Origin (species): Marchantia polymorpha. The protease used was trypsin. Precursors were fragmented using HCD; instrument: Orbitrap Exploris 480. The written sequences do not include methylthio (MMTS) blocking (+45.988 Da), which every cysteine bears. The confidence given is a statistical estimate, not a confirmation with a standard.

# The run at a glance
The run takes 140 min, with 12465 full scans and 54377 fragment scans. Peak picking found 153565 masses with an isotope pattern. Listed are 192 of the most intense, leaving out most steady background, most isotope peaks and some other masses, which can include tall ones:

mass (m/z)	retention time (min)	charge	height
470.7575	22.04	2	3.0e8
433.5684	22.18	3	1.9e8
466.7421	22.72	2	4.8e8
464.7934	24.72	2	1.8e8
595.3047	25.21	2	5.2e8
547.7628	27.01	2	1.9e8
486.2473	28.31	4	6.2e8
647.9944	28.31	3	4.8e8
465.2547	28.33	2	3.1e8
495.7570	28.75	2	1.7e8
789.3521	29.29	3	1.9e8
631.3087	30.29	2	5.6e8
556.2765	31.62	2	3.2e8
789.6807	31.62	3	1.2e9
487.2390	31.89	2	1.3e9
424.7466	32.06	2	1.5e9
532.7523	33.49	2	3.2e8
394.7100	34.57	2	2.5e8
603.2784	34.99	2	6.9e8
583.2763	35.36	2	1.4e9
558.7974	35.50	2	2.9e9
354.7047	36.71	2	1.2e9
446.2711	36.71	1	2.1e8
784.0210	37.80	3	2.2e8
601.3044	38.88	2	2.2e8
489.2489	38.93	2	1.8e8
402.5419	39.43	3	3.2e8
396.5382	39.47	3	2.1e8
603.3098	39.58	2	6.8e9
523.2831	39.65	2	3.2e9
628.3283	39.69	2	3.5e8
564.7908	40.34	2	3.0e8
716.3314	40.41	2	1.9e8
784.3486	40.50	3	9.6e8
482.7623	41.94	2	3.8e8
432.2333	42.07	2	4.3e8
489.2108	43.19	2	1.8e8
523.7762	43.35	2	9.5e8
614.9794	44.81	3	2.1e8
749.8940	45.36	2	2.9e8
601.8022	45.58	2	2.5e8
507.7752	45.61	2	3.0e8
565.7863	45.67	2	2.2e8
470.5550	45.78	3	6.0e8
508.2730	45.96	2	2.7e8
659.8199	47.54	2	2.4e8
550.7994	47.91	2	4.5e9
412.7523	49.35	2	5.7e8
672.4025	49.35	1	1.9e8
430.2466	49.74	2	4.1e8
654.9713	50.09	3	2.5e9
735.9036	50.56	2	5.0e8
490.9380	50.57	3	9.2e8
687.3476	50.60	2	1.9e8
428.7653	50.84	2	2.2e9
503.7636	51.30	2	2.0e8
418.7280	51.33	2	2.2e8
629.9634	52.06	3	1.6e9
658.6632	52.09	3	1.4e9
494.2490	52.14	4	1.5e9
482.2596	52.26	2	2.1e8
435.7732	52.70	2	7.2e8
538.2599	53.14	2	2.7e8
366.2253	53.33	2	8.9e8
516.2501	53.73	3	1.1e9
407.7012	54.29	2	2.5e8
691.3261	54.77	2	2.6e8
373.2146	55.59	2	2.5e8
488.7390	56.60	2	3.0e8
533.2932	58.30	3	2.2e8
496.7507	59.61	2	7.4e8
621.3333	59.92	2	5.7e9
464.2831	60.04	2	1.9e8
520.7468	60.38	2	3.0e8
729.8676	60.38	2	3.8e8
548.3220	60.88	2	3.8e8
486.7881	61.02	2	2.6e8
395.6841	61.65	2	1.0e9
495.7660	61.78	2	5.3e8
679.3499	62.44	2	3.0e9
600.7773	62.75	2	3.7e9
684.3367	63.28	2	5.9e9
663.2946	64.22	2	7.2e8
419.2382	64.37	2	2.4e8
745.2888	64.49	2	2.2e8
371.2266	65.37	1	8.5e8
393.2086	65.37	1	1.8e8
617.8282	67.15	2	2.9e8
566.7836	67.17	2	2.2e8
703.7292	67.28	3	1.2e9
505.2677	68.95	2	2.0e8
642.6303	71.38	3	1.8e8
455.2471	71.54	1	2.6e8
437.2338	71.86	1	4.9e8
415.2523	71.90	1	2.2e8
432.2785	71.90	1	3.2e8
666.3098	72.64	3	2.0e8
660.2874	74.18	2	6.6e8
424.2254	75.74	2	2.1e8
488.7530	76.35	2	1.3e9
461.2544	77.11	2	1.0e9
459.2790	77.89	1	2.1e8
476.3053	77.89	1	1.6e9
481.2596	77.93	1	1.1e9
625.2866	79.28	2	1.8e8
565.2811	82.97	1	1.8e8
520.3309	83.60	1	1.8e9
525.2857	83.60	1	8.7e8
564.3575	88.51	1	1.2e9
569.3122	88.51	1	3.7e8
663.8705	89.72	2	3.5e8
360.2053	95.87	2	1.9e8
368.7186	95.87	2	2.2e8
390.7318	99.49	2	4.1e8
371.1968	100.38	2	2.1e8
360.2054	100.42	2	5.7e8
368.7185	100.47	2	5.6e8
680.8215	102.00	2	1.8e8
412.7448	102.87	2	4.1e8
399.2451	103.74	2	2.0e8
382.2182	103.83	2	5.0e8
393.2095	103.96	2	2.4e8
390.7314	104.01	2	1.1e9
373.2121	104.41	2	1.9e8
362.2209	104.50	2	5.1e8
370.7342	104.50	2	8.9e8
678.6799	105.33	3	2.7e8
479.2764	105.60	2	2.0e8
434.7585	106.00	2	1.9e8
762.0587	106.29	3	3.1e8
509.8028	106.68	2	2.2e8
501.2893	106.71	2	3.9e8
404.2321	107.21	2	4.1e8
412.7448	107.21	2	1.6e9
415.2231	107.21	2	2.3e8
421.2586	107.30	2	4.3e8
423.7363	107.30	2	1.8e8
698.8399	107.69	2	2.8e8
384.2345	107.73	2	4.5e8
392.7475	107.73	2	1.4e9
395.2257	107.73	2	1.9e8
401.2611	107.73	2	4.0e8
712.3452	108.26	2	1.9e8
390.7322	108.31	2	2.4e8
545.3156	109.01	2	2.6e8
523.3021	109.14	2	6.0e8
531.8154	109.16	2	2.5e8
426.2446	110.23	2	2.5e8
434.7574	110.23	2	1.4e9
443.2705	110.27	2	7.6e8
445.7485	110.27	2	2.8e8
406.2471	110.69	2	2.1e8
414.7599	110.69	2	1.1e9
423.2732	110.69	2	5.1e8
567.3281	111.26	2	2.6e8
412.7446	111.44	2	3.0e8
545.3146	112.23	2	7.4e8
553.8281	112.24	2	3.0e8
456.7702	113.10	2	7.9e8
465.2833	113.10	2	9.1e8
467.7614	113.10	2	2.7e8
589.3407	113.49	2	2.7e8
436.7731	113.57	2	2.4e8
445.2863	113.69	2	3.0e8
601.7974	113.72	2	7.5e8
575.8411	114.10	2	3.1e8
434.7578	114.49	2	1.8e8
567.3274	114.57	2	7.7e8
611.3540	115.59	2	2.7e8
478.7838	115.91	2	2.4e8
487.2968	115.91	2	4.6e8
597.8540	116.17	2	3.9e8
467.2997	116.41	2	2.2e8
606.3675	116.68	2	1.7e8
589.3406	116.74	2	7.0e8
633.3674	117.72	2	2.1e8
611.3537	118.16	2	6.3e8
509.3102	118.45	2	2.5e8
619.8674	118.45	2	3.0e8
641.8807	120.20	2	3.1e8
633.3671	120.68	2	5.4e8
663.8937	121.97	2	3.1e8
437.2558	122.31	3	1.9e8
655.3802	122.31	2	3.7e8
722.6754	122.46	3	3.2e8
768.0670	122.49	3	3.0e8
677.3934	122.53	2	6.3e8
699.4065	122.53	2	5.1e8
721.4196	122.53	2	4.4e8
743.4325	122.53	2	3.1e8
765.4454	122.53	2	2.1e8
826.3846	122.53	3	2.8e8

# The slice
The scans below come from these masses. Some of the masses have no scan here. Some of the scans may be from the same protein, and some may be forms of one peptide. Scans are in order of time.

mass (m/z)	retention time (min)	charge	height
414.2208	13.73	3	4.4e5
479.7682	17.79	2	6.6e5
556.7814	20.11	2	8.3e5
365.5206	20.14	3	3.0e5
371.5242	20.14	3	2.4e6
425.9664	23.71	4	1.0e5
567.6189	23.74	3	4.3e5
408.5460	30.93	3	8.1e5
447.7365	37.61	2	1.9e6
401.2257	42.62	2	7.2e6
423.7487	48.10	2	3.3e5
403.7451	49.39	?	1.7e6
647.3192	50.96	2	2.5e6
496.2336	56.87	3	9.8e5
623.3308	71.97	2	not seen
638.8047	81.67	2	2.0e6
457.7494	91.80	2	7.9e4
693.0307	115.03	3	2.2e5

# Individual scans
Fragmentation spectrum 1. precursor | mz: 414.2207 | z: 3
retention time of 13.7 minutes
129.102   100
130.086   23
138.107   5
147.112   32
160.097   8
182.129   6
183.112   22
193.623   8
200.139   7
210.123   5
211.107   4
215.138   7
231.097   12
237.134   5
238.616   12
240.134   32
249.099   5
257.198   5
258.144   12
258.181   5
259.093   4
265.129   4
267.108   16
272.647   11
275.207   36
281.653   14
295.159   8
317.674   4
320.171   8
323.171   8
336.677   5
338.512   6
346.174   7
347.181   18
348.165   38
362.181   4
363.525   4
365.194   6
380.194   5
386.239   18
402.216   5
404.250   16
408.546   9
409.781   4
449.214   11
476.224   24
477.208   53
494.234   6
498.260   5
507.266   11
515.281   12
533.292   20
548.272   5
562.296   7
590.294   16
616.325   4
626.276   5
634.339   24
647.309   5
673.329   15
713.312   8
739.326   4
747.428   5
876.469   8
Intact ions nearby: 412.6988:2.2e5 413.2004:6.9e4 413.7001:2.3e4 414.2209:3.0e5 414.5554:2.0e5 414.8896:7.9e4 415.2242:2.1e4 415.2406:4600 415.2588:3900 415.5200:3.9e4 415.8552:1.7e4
Annotation:
147.11	y1 +K
275.21	y2 +K
138.11	y2++
404.25	y3 +E
533.29	y4 +E
634.34	y5 +T
317.67	y5++
747.43	y6 +L
876.47	y7 +E
507.27	y8++ +H
338.51	y8+++
365.19	b3 +QVH
494.23	b4 +E
129.10	y1-H2O
130.09	y1-NH3
257.20	y2-H2O
258.18	y2-NH3
386.24	y3-H2O
193.62	y3-H2O++
515.28	y4-H2O
258.14	y4-H2O++
616.33	y5-H2O
498.26	y8-H2O++
210.12	b2-H2O
211.11	b2-NH3
347.18	b3-H2O
348.17	b3-NH3
476.22	b4-H2O
477.21	b4-NH3
238.62	b4-H2O++
590.29	b5-NH3
295.16	b5-H2O++
346.17	b6-NH3++
200.14	a2
408.55	p-NH3+++
215.14	int LT
231.10	int TE
237.13	int VH
249.10	int HE-H2O
259.09	int EE
267.11	int HE
362.18	int HEL-H2O
380.19	int HEL
Likeliest peptide: QVHELTEEKK - 99%
Protein: Uncharacterized protein (Mp_4g18350, A0AAF6BB83)

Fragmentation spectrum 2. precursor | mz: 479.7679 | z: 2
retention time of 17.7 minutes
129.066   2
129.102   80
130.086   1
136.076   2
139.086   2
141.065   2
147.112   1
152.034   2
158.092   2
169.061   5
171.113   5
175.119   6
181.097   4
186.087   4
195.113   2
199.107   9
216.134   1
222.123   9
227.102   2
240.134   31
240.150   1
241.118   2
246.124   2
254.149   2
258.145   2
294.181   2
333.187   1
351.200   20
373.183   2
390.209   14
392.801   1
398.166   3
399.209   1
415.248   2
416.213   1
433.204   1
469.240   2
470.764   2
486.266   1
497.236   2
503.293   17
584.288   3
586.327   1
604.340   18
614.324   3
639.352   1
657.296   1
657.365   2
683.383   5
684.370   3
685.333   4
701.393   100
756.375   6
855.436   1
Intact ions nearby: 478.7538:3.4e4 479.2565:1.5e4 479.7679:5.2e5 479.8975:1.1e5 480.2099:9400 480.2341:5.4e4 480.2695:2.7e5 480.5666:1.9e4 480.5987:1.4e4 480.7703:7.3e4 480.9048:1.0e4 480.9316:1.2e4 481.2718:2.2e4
Annotation:
175.12	y1 +R
333.19	y3 +GT
390.21	y4 +G
503.29	y5 +L
604.34	y6 +T
701.39	y7 +P
351.20	y7++
415.25	y8++ +K
258.15	b2 +EK
158.09	y1-NH3
373.18	y4-NH3
486.27	y5-NH3
586.33	y6-H2O
684.37	y7-NH3
240.13	b2-H2O
241.12	b2-NH3
470.76	p-H2O++
171.11	int LG
181.10	int PT-H2O
199.11	int PT
Likeliest peptide: EKPTLGGTR - 99%
Protein: W2 domain-containing protein (Mp_1g04800, A0AAF6ALK0)
Probable co-eluting peptide: GQPEGNVATGQSHR (3+), giving b2 186.09, y3 399.21, y5 584.29, y6 685.33, y7 756.38, y8 855.44

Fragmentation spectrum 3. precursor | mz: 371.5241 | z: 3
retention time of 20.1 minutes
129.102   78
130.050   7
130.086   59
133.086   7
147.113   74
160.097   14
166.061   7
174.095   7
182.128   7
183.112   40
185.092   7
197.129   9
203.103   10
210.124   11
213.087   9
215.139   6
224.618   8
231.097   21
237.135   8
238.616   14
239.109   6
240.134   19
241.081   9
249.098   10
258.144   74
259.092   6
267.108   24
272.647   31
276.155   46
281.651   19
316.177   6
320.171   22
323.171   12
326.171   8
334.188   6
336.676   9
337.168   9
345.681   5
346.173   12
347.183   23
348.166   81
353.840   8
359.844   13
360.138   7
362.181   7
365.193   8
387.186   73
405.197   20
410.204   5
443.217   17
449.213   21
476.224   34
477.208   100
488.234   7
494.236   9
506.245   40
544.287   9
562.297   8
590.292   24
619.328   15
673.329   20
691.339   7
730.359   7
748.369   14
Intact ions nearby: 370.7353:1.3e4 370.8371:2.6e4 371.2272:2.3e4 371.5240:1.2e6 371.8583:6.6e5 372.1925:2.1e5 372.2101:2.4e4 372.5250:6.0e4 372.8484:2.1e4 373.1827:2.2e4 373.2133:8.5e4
Relative to scan 1, this peptide measures about 128.09 Da lighter. Recurring here: that scan's b3, b4 and y1. Shifted by that mass: that scan's y3 to 276.16 (y2 here), y4 to 405.20 (y3 here), y5 to 506.25 (y4 here), y6 to 619.33 (y5 here), y7 to 748.37 (y6 here).
Annotation:
147.11	y1 +K
276.16	y2 +E
405.20	y3 +E
203.10	y3++
506.25	y4 +T
619.33	y5 +L
748.37	y6 +E
443.22	y7++ +H
365.19	b3 +QVH
494.24	b4 +E
129.10	y1-H2O
130.09	y1-NH3
258.14	y2-H2O
387.19	y3-H2O
488.23	y4-H2O
730.36	y6-H2O
210.12	b2-H2O
347.18	b3-H2O
348.17	b3-NH3
174.10	b3-H2O++
476.22	b4-H2O
477.21	b4-NH3
238.62	b4-H2O++
239.11	b4-NH3++
590.29	b5-NH3
691.34	b6-NH3
345.68	b6-H2O++
346.17	b6-NH3++
410.20	b7-H2O++
197.13	int LT-H2O
213.09	int TE-H2O
215.14	int LT
231.10	int TE
237.14	int VH
241.08	int EE-H2O
249.10	int HE-H2O
259.09	int EE
267.11	int HE
360.14	int TEE
Likeliest peptide: QVHELTEEK - 99%
Protein: Uncharacterized protein (Mp_4g18350, A0AAF6BB83)

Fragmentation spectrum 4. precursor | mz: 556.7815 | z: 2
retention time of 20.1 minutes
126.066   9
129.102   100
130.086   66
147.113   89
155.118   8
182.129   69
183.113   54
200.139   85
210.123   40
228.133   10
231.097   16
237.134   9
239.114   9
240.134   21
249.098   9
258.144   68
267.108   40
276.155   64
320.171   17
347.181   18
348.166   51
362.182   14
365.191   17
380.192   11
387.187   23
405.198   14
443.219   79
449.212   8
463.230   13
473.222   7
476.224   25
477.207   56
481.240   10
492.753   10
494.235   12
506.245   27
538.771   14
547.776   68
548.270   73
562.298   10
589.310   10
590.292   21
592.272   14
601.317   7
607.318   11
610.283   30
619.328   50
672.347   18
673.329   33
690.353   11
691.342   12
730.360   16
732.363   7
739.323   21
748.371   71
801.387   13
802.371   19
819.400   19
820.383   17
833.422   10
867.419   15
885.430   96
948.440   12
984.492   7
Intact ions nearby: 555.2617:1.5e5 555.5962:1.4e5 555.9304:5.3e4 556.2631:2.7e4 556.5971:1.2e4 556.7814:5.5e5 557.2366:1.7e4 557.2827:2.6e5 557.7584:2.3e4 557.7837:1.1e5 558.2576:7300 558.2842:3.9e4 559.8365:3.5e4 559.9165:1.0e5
Same neutral mass as scan 3, at another charge and at about the same time. Shared peaks include that scan's b4, y1, y2, y3, y4, y5, y6 and y7++.
Annotation:
147.11	y1 +K
276.16	y2 +E
405.20	y3 +E
506.25	y4 +T
619.33	y5 +L
748.37	y6 +E
885.43	y7 +H
443.22	y7++
984.49	y8 +V
492.75	y8++
228.13	b2 +QV
365.19	b3 +H
494.24	b4 +E
607.32	b5 +L
129.10	y1-H2O
130.09	y1-NH3
258.14	y2-H2O
387.19	y3-H2O
601.32	y5-H2O
730.36	y6-H2O
867.42	y7-H2O
210.12	b2-H2O
347.18	b3-H2O
348.17	b3-NH3
476.22	b4-H2O
477.21	b4-NH3
589.31	b5-H2O
590.29	b5-NH3
690.35	b6-H2O
691.34	b6-NH3
819.40	b7-H2O
820.38	b7-NH3
948.44	b8-H2O
200.14	a2
547.78	p-H2O++
548.27	p-NH3++
231.10	int TE
237.13	int VH
239.11	int HE-CO
249.10	int HE-H2O
267.11	int HE
362.18	int HEL-H2O
380.19	int HEL
473.22	int ELTE
481.24	int HELT
Likeliest peptide: QVHELTEEK - 99%
Protein: Uncharacterized protein (Mp_4g18350, A0AAF6BB83)

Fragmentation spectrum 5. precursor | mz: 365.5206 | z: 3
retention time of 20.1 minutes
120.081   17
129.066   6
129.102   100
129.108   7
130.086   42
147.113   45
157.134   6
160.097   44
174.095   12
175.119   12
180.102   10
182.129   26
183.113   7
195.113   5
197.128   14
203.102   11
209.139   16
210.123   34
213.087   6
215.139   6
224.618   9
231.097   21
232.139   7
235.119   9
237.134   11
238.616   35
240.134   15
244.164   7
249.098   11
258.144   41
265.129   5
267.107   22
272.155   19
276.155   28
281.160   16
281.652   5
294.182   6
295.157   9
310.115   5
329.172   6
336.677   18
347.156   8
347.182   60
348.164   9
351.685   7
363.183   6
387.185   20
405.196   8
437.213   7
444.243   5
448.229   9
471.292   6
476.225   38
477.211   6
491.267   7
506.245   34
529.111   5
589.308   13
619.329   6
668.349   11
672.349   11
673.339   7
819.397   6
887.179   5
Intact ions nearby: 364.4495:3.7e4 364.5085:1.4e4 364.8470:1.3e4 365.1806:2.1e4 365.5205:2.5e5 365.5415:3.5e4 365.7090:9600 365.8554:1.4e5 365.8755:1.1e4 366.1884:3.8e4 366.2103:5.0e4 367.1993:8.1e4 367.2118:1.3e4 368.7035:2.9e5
Compared with scan 4, this peptide measures about 18.01 Da lighter. The peaks in common include that scan's y1, y2, y3, y4 and y5. Moved by the same mass: that scan's b4 to 476.23, b5 to 589.31.
Annotation:
147.11	y1 +K
276.16	y2 +E
405.20	y3 +E
203.10	y3++
506.25	y4 +T
619.33	y5 +L
476.23	b4
238.62	b4++
589.31	b5 +L
295.16	b5++
819.40	b7 +TE
129.10	y1-H2O
130.09	y1-NH3
258.14	y2-H2O
387.19	y3-H2O
210.12	b2-H2O
347.18	b3-H2O
348.16	b3-NH3
174.10	b3-H2O++
672.35	b6-H2O
336.68	b6-H2O++
448.23	a4
197.13	int LT-H2O
209.14	int VH-CO
213.09	int TE-H2O
215.14	int LT
231.10	int TE
237.13	int VH
249.10	int HE(-18.01)
Likeliest peptide: QVHE(-18.01)LTEEK - 80%
Protein: Uncharacterized protein (Mp_4g18350, A0AAF6BB83), if the peptide is right

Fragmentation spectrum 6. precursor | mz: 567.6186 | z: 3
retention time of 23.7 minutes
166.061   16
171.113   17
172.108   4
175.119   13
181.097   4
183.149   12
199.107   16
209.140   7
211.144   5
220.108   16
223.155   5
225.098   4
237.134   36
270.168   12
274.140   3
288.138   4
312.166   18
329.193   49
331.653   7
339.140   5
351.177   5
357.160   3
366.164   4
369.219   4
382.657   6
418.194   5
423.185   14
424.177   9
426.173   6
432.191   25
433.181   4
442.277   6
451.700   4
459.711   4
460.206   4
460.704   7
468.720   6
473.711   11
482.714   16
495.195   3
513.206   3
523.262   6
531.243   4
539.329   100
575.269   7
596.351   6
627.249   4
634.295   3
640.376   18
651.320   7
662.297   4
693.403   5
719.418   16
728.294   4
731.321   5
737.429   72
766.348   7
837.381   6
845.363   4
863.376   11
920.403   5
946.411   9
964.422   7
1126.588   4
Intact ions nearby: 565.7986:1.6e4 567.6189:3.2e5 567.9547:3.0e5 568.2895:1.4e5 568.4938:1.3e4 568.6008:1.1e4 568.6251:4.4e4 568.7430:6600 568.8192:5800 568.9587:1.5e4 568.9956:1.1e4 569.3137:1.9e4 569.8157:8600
Annotation:
175.12	y1 +R
329.19	y3 +PG
442.28	y4 +I
539.33	y5 +P
270.17	y5++
640.38	y6 +T
737.43	y7 +P
369.22	y7++
1126.59	y11
237.13	b2 +VH
351.18	b3 +N
575.27	b5 +SH
288.14	b5++
662.30	b6 +S
331.65	b6++
863.38	b8 +SN
432.19	b8++
964.42	b9 +T
482.71	b9++
531.24	b10++ +P
312.17	y3-NH3
719.42	y7-H2O
731.32	b7-H2O
366.16	b7-H2O++
845.36	b8-H2O
423.19	b8-H2O++
946.41	b9-H2O
473.71	b9-H2O++
209.14	a2
171.11	int TP-CO
181.10	int TP-H2O
183.15	int PI-CO
199.11	int TP
211.14	int PI
225.10	int SH
339.14	int HNS
426.17	int NSHS
Likeliest peptide: VHNSHSSNTPTPIPGR - 99%
Protein: Uncharacterized protein (Mp_4g18350, A0AAF6BB83)

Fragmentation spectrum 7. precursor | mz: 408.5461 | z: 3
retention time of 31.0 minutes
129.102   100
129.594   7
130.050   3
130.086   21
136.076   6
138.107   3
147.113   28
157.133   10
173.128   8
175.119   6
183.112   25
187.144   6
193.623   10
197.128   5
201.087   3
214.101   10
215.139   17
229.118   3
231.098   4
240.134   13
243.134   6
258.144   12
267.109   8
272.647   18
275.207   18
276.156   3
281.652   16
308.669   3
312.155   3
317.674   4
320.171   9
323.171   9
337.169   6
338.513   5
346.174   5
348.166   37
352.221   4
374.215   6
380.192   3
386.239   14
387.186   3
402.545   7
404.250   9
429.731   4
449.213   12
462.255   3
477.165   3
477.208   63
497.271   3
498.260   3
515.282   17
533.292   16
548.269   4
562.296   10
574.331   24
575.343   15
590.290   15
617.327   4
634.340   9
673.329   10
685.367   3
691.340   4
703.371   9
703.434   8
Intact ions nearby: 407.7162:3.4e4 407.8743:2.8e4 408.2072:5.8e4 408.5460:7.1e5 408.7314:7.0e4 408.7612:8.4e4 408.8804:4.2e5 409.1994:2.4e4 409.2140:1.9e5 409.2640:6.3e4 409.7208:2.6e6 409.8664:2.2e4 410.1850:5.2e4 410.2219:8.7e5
Relative to scan 1, the neutral mass is about 17.02 Da lighter. Recurring here: that scan's y1, y2, y2++, y3, y4, y5, y5++ and y8+++. Moved by the same mass: scan 1's b3 to 348.17, b4 to 477.21.
Annotation:
147.11	y1 +K
275.21	y2 +K
138.11	y2++
404.25	y3 +E
533.29	y4 +E
634.34	y5 +T
317.67	y5++
374.22	y6++ +L
338.51	y8+++ +HE
348.17	b3 +(-17.03)-QVH
477.21	b4 +E
590.29	b5 +L
691.34	b6 +T
346.17	b6++
129.10	y1-H2O
130.09	y1-NH3
129.59	y2-NH3++
386.24	y3-H2O
193.62	y3-H2O++
515.28	y4-H2O
258.14	y4-H2O++
308.67	y5-H2O++
429.73	y7-H2O++
498.26	y8-H2O++
673.33	b6-H2O
337.17	b6-H2O++
183.11	a2
320.17	a3
449.21	a4
562.30	a5
402.55	p-H2O+++
187.14	int LT-CO
197.13	int LT-H2O
215.14	int LT
231.10	int TE
243.13	int EL
267.11	int HE
380.19	int HEL
387.19	int EEK
Likeliest peptide: (-17.03)-QVHELTEEKK - 99%
Protein: Uncharacterized protein (Mp_4g18350, A0AAF6BB83)

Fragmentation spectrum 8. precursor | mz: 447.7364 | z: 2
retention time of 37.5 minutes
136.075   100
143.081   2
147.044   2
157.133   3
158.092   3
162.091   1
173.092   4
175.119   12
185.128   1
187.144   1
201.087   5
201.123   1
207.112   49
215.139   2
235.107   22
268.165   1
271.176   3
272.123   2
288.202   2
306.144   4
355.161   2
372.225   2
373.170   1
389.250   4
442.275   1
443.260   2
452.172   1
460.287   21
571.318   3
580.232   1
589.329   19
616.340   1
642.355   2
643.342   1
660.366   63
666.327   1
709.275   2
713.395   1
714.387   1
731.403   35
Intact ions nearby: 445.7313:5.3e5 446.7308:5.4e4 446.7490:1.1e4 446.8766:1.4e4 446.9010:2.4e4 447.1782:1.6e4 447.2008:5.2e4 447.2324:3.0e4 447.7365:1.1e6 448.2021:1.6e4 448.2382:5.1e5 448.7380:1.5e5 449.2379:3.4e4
Annotation:
175.12	y1 +R
288.20	y2 +L
389.25	y3 +T
460.29	y4 +A
589.33	y5 +E
660.37	y6 +A
731.40	y7 +A
235.11	b2 +YA
306.14	b3 +A
158.09	y1-NH3
271.18	y2-NH3
372.23	y3-NH3
442.28	y4-H2O
443.26	y4-NH3
571.32	y5-H2O
642.36	y6-H2O
643.34	y6-NH3
713.40	y7-H2O
207.11	a2
143.08	int AA
173.09	int AT
187.14	int TL-CO
201.09	int AE
215.14	int TL
272.12	int AAE
373.17	int AEAT
136.08	immonium Y
Likeliest peptide: YAAEATLR - 99%
Protein: Uncharacterized protein (Mp_4g18350, A0AAF6BB83)

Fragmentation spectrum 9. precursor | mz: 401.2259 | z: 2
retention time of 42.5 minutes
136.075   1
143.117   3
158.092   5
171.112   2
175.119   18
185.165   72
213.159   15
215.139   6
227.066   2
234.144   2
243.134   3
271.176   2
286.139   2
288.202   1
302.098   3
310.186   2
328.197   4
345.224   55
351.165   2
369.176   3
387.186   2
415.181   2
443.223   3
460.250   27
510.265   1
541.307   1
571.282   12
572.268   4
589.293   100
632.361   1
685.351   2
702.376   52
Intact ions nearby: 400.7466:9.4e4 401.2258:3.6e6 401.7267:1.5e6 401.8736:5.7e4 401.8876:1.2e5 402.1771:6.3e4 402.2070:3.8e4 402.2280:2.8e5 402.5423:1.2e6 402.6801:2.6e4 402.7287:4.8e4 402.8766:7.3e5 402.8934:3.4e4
Annotation:
175.12	y1 +R
288.20	y2 +L
345.22	y3 +G
460.25	y4 +D
589.29	y5 +E
702.38	y6 +L
213.16	b2 +VL
158.09	y1-NH3
271.18	y2-NH3
328.20	y3-NH3
443.22	y4-NH3
571.28	y5-H2O
572.27	y5-NH3
685.35	y6-NH3
185.17	a2
143.12	int GL-CO
171.11	int GL
215.14	int LE-CO
243.13	int LE
286.14	int DGL
302.10	int EDG
415.18	int LEDG
Likeliest peptide: VLEDGLR - 99%
Protein: Uncharacterized protein (Mp_4g18350, A0AAF6BB83)

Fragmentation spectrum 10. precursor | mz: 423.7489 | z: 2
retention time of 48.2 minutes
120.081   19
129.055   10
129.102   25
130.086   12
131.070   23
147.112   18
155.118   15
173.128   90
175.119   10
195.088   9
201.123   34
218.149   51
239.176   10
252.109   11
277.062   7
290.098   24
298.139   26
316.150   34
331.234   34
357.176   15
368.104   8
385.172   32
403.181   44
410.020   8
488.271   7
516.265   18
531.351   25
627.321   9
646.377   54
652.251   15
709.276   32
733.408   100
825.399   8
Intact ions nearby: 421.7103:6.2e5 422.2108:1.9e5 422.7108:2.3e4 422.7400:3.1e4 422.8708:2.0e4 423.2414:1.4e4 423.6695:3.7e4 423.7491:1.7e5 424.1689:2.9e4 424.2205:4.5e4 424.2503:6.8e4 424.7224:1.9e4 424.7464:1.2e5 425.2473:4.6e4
Annotation:
147.11	y1 +K
218.15	y2 +A
331.23	y3 +I
531.35	y5 +SL
646.38	y6 +D
733.41	y7 +S
201.12	b2 +LS
316.15	b3 +D
403.18	b4 +S
516.27	b5 +L
129.10	y1-H2O
130.09	y1-NH3
298.14	b3-H2O
385.17	b4-H2O
173.13	a2
488.27	a5
290.10	int SDS
Likeliest peptide: LSDSLIAK - 99%
Protein: W2 domain-containing protein (Mp_1g04800, A0AAF6ALK0)

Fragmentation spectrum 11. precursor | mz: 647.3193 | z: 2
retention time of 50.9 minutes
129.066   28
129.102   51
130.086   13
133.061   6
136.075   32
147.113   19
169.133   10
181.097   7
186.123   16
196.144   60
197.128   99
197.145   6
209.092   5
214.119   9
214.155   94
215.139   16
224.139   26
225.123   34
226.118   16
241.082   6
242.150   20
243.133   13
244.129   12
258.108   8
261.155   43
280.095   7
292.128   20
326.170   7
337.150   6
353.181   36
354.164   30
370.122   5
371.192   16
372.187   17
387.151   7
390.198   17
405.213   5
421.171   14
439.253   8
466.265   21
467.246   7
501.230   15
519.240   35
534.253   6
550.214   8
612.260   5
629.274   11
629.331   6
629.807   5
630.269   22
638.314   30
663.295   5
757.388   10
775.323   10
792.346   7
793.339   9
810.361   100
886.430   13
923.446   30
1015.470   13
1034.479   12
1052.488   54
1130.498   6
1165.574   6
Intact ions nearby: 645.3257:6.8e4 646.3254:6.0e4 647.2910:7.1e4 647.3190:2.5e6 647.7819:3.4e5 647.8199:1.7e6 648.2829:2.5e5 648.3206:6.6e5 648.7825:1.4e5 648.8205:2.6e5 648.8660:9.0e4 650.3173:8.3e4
Annotation:
147.11	y1 +K
261.16	y2 +N
390.20	y3 +E
519.24	y4 +E
810.36	y6 +YQ
923.45	y7 +I
1052.49	y8 +E
1165.57	y9 +I
242.15	b2 +QI
371.19	b3 +E
129.10	y1-H2O
130.09	y1-NH3
244.13	y2-NH3
372.19	y3-H2O
501.23	y4-H2O
630.27	y5-NH3
792.35	y6-H2O
793.34	y6-NH3
1034.48	y8-H2O
224.14	b2-H2O
225.12	b2-NH3
353.18	b3-H2O
354.16	b3-NH3
466.27	b4-H2O
467.25	b4-NH3
629.33	b5-H2O
757.39	b6-H2O
886.43	b7-H2O
1015.47	b8-H2O
1130.50	b9-NH3
214.16	a2
638.31	p-H2O++
215.14	int IE-CO
243.13	int IE
258.11	int QE
292.13	int YQ
387.15	int QEE
405.21	int IYQ
421.17	int YQE
534.25	int EIYQ
550.21	int YQEE
136.08	immonium Y
Likeliest peptide: QIEIYQEENK - 99%
Protein: Uncharacterized protein (Mp_4g18350, A0AAF6BB83)

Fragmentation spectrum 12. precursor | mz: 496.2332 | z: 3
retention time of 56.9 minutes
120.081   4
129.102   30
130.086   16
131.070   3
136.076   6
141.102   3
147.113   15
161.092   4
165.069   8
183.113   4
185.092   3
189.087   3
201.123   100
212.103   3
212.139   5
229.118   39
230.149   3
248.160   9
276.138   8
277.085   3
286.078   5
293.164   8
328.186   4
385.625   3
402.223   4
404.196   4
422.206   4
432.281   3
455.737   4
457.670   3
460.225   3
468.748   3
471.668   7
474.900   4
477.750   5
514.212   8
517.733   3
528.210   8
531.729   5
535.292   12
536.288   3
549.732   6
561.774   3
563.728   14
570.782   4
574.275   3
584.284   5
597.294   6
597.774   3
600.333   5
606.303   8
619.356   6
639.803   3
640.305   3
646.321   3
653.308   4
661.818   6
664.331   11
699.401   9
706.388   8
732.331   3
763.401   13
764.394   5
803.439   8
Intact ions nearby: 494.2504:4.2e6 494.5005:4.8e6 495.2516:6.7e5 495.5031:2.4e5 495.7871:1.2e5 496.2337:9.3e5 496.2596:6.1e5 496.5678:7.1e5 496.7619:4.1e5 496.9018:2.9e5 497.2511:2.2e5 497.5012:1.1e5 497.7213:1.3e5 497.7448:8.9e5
Annotation: -
Likeliest peptide: unidentified

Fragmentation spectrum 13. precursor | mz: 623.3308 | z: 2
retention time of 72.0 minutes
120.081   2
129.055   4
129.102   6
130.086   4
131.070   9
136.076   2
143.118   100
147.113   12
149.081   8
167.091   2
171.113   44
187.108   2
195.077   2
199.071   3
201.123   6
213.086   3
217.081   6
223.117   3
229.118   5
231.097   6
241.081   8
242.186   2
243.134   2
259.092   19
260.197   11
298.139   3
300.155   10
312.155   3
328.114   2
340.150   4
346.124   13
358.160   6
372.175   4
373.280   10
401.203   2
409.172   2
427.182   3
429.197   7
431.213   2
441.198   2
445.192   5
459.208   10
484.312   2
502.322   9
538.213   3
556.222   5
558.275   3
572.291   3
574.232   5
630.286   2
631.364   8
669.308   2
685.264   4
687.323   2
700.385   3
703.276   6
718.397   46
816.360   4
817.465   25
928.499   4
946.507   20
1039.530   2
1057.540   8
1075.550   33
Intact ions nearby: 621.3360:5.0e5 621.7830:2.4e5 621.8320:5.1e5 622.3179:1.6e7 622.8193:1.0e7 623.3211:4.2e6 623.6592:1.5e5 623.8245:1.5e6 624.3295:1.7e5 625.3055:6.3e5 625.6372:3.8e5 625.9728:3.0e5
Annotation:
147.11	y1 +K
260.20	y2 +L
373.28	y3 +L
502.32	y4 +E
631.36	y5 +E
718.40	y6 +S
817.47	y7 +V
946.51	y8 +E
1075.55	y9 +E
171.11	b2 +AV
300.16	b3 +E
429.20	b4 +E
129.10	y1-H2O
130.09	y1-NH3
242.19	y2-H2O
484.31	y4-H2O
700.39	y6-H2O
928.50	y8-H2O
1057.54	y9-H2O
143.12	a2
401.20	a4
187.11	int VS
199.07	int SE-H2O
201.12	int VE-CO
217.08	int SE
229.12	int VE
231.10	int EE-CO
241.08	int EE-H2O
243.13	int EL
259.09	int EE
328.11	int SEE-H2O
340.15	int VEE-H2O
346.12	int SEE
358.16	int VEE
372.18	int EEL
445.19	int EEVS
459.21	int SEEL
Likeliest peptide: AVEEVSEELLK - 99%
Protein: Uncharacterized protein (Mp_4g18350, A0AAF6BB83)

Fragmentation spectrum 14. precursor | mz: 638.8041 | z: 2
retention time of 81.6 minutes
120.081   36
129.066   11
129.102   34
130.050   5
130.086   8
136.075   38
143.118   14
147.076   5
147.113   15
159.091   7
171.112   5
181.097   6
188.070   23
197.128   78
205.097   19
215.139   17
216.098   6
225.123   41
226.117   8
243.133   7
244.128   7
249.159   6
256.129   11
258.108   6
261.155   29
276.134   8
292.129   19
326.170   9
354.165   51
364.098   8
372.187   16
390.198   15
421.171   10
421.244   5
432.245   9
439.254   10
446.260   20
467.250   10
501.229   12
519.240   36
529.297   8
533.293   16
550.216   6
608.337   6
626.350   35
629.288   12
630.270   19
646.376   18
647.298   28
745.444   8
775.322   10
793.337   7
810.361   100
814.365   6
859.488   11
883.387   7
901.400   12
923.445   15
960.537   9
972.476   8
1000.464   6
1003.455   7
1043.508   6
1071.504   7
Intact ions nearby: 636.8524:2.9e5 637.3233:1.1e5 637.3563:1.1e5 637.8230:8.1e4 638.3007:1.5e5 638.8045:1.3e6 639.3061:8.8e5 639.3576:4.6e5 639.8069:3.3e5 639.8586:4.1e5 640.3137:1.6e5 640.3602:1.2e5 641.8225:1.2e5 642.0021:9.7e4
Against scan 11, this peptide measures about 17.03 Da lighter. The peaks in common include scan 11's y1, y2, y3, y4, y6 and y7. Moved by the same mass: that scan's b2 to 225.12, b3 to 354.17.
Annotation:
147.11	y1 +K
261.16	y2 +N
390.20	y3 +E
519.24	y4 +E
647.30	y5 +Q
810.36	y6 +Y
923.45	y7 +I
225.12	b2 +(-17.03)-QI
354.17	b3 +E
467.25	b4 +I
129.10	y1-H2O
130.09	y1-NH3
244.13	y2-NH3
372.19	y3-H2O
501.23	y4-H2O
629.29	y5-H2O
630.27	y5-NH3
793.34	y6-NH3
197.13	a2
326.17	a3
439.25	a4
215.14	int IE-CO
243.13	int IE
258.11	int QE
292.13	int YQ
421.17	int YQE
550.22	int YQEE
136.08	immonium Y
Likeliest peptide: (-17.03)-QIEIYQEENK - 99%
Protein: Uncharacterized protein (Mp_4g18350, A0AAF6BB83)
Probable co-eluting peptide: GIFTNVISPTTK (2+), giving b2 171.11, y4 446.26, y5 533.29, y6 646.38, y7 745.44, y8 859.49, y9 960.54

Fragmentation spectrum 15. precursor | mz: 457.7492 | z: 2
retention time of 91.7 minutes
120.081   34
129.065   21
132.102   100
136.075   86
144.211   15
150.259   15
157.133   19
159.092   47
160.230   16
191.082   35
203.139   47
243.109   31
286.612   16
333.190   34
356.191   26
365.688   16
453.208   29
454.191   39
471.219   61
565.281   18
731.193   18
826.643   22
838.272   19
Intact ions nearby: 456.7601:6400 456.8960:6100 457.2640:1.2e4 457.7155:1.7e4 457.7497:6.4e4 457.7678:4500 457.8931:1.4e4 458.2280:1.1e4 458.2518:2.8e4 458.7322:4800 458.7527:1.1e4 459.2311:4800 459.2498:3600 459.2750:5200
Annotation:
132.10	y1 +L
203.14	y2 +A
243.11	b2 +QN
356.19	b3 +L
471.22	b4 +D
453.21	b4-H2O
454.19	b4-NH3
Likeliest peptide: QNLDLQAL - 99%
Protein: Uncharacterized protein (Mp_4g18350, A0AAF6BB83)

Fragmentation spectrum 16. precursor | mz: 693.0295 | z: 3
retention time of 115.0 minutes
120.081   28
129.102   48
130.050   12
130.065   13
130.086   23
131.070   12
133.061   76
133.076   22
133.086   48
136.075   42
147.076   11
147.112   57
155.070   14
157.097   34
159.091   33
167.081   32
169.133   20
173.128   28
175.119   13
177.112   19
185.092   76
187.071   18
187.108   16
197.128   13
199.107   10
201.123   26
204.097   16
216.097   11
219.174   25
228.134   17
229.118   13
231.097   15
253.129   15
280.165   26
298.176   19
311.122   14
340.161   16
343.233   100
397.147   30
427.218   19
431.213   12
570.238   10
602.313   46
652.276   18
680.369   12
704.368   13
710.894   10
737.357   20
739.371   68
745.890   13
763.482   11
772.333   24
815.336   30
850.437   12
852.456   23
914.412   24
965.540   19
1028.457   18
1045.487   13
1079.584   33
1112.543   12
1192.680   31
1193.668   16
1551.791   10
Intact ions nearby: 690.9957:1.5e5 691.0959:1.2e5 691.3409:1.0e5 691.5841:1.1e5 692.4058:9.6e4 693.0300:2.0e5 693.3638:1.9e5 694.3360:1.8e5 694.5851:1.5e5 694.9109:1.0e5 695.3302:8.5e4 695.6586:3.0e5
Annotation:
147.11	y1 +K
343.23	y3 +PV
602.31	y6 +GSD
739.37	y7 +H
852.46	y8 +L
965.54	y9 +L
1079.58	y10 +N
710.89	y13++ +DLL
185.09	b2 +PS
298.18	b3 +L
427.22	b4 +E
772.33	b7 +TED
1112.54	b10 +LLN
129.10	y1-H2O
130.09	y1-NH3
167.08	b2-H2O
280.17	b3-H2O
157.10	a2
169.13	int PV-CO
173.13	int SL-CO
197.13	int PV
201.12	int SL
228.13	int LN
229.12	int DL
231.10	int ET
397.15	int HGSD
431.21	int SLET
Likeliest peptide: PSLETEDLLNLLHGSDPVK - 99%
Protein: Uncharacterized protein (Mp_4g18350, A0AAF6BB83)

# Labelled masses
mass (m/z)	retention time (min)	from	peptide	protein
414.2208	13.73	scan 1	QVHELTEEKK	Uncharacterized protein (A0AAF6BB83)
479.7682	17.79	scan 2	EKPTLGGTR	W2 domain-containing protein (A0AAF6ALK0)
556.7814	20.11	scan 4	QVHELTEEK	Uncharacterized protein (A0AAF6BB83)
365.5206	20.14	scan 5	QVHE(-18.01)LTEEK (uncertain)	Uncharacterized protein (A0AAF6BB83), if the peptide is right
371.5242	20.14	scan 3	QVHELTEEK	Uncharacterized protein (A0AAF6BB83)
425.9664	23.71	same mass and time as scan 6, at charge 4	VHNSHSSNTPTPIPGR	Uncharacterized protein (A0AAF6BB83)
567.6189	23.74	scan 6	VHNSHSSNTPTPIPGR	Uncharacterized protein (A0AAF6BB83)
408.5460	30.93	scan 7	(-17.03)-QVHELTEEKK	Uncharacterized protein (A0AAF6BB83)
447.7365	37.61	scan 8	YAAEATLR	Uncharacterized protein (A0AAF6BB83)
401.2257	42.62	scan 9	VLEDGLR	Uncharacterized protein (A0AAF6BB83)
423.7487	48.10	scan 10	LSDSLIAK	W2 domain-containing protein (A0AAF6ALK0)
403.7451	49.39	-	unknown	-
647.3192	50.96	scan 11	QIEIYQEENK	Uncharacterized protein (A0AAF6BB83)
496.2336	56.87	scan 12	unknown	-
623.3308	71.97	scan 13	AVEEVSEELLK	Uncharacterized protein (A0AAF6BB83)
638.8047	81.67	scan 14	(-17.03)-QIEIYQEENK	Uncharacterized protein (A0AAF6BB83)
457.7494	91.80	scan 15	QNLDLQAL	Uncharacterized protein (A0AAF6BB83)
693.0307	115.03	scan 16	PSLETEDLLNLLHGSDPVK	Uncharacterized protein (A0AAF6BB83)

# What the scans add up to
- Scans 1, 3, 4, 6, 7, 8, 9, 11, 13, 14, 15 and 16: 9 peptides of Uncharacterized protein (Mp_4g18350, A0AAF6BB83). These scans cover residues 26-33, 55-73, 110-120, 154-161, 244-253, 296-305, 383-389 and 617-632 of its 647 residues. Scan 5 may belong here too.
- Scans 2 and 10: 2 peptides of W2 domain-containing protein (Mp_1g04800, A0AAF6ALK0). These scans cover residues 5-13 and 171-178 of its 411 residues.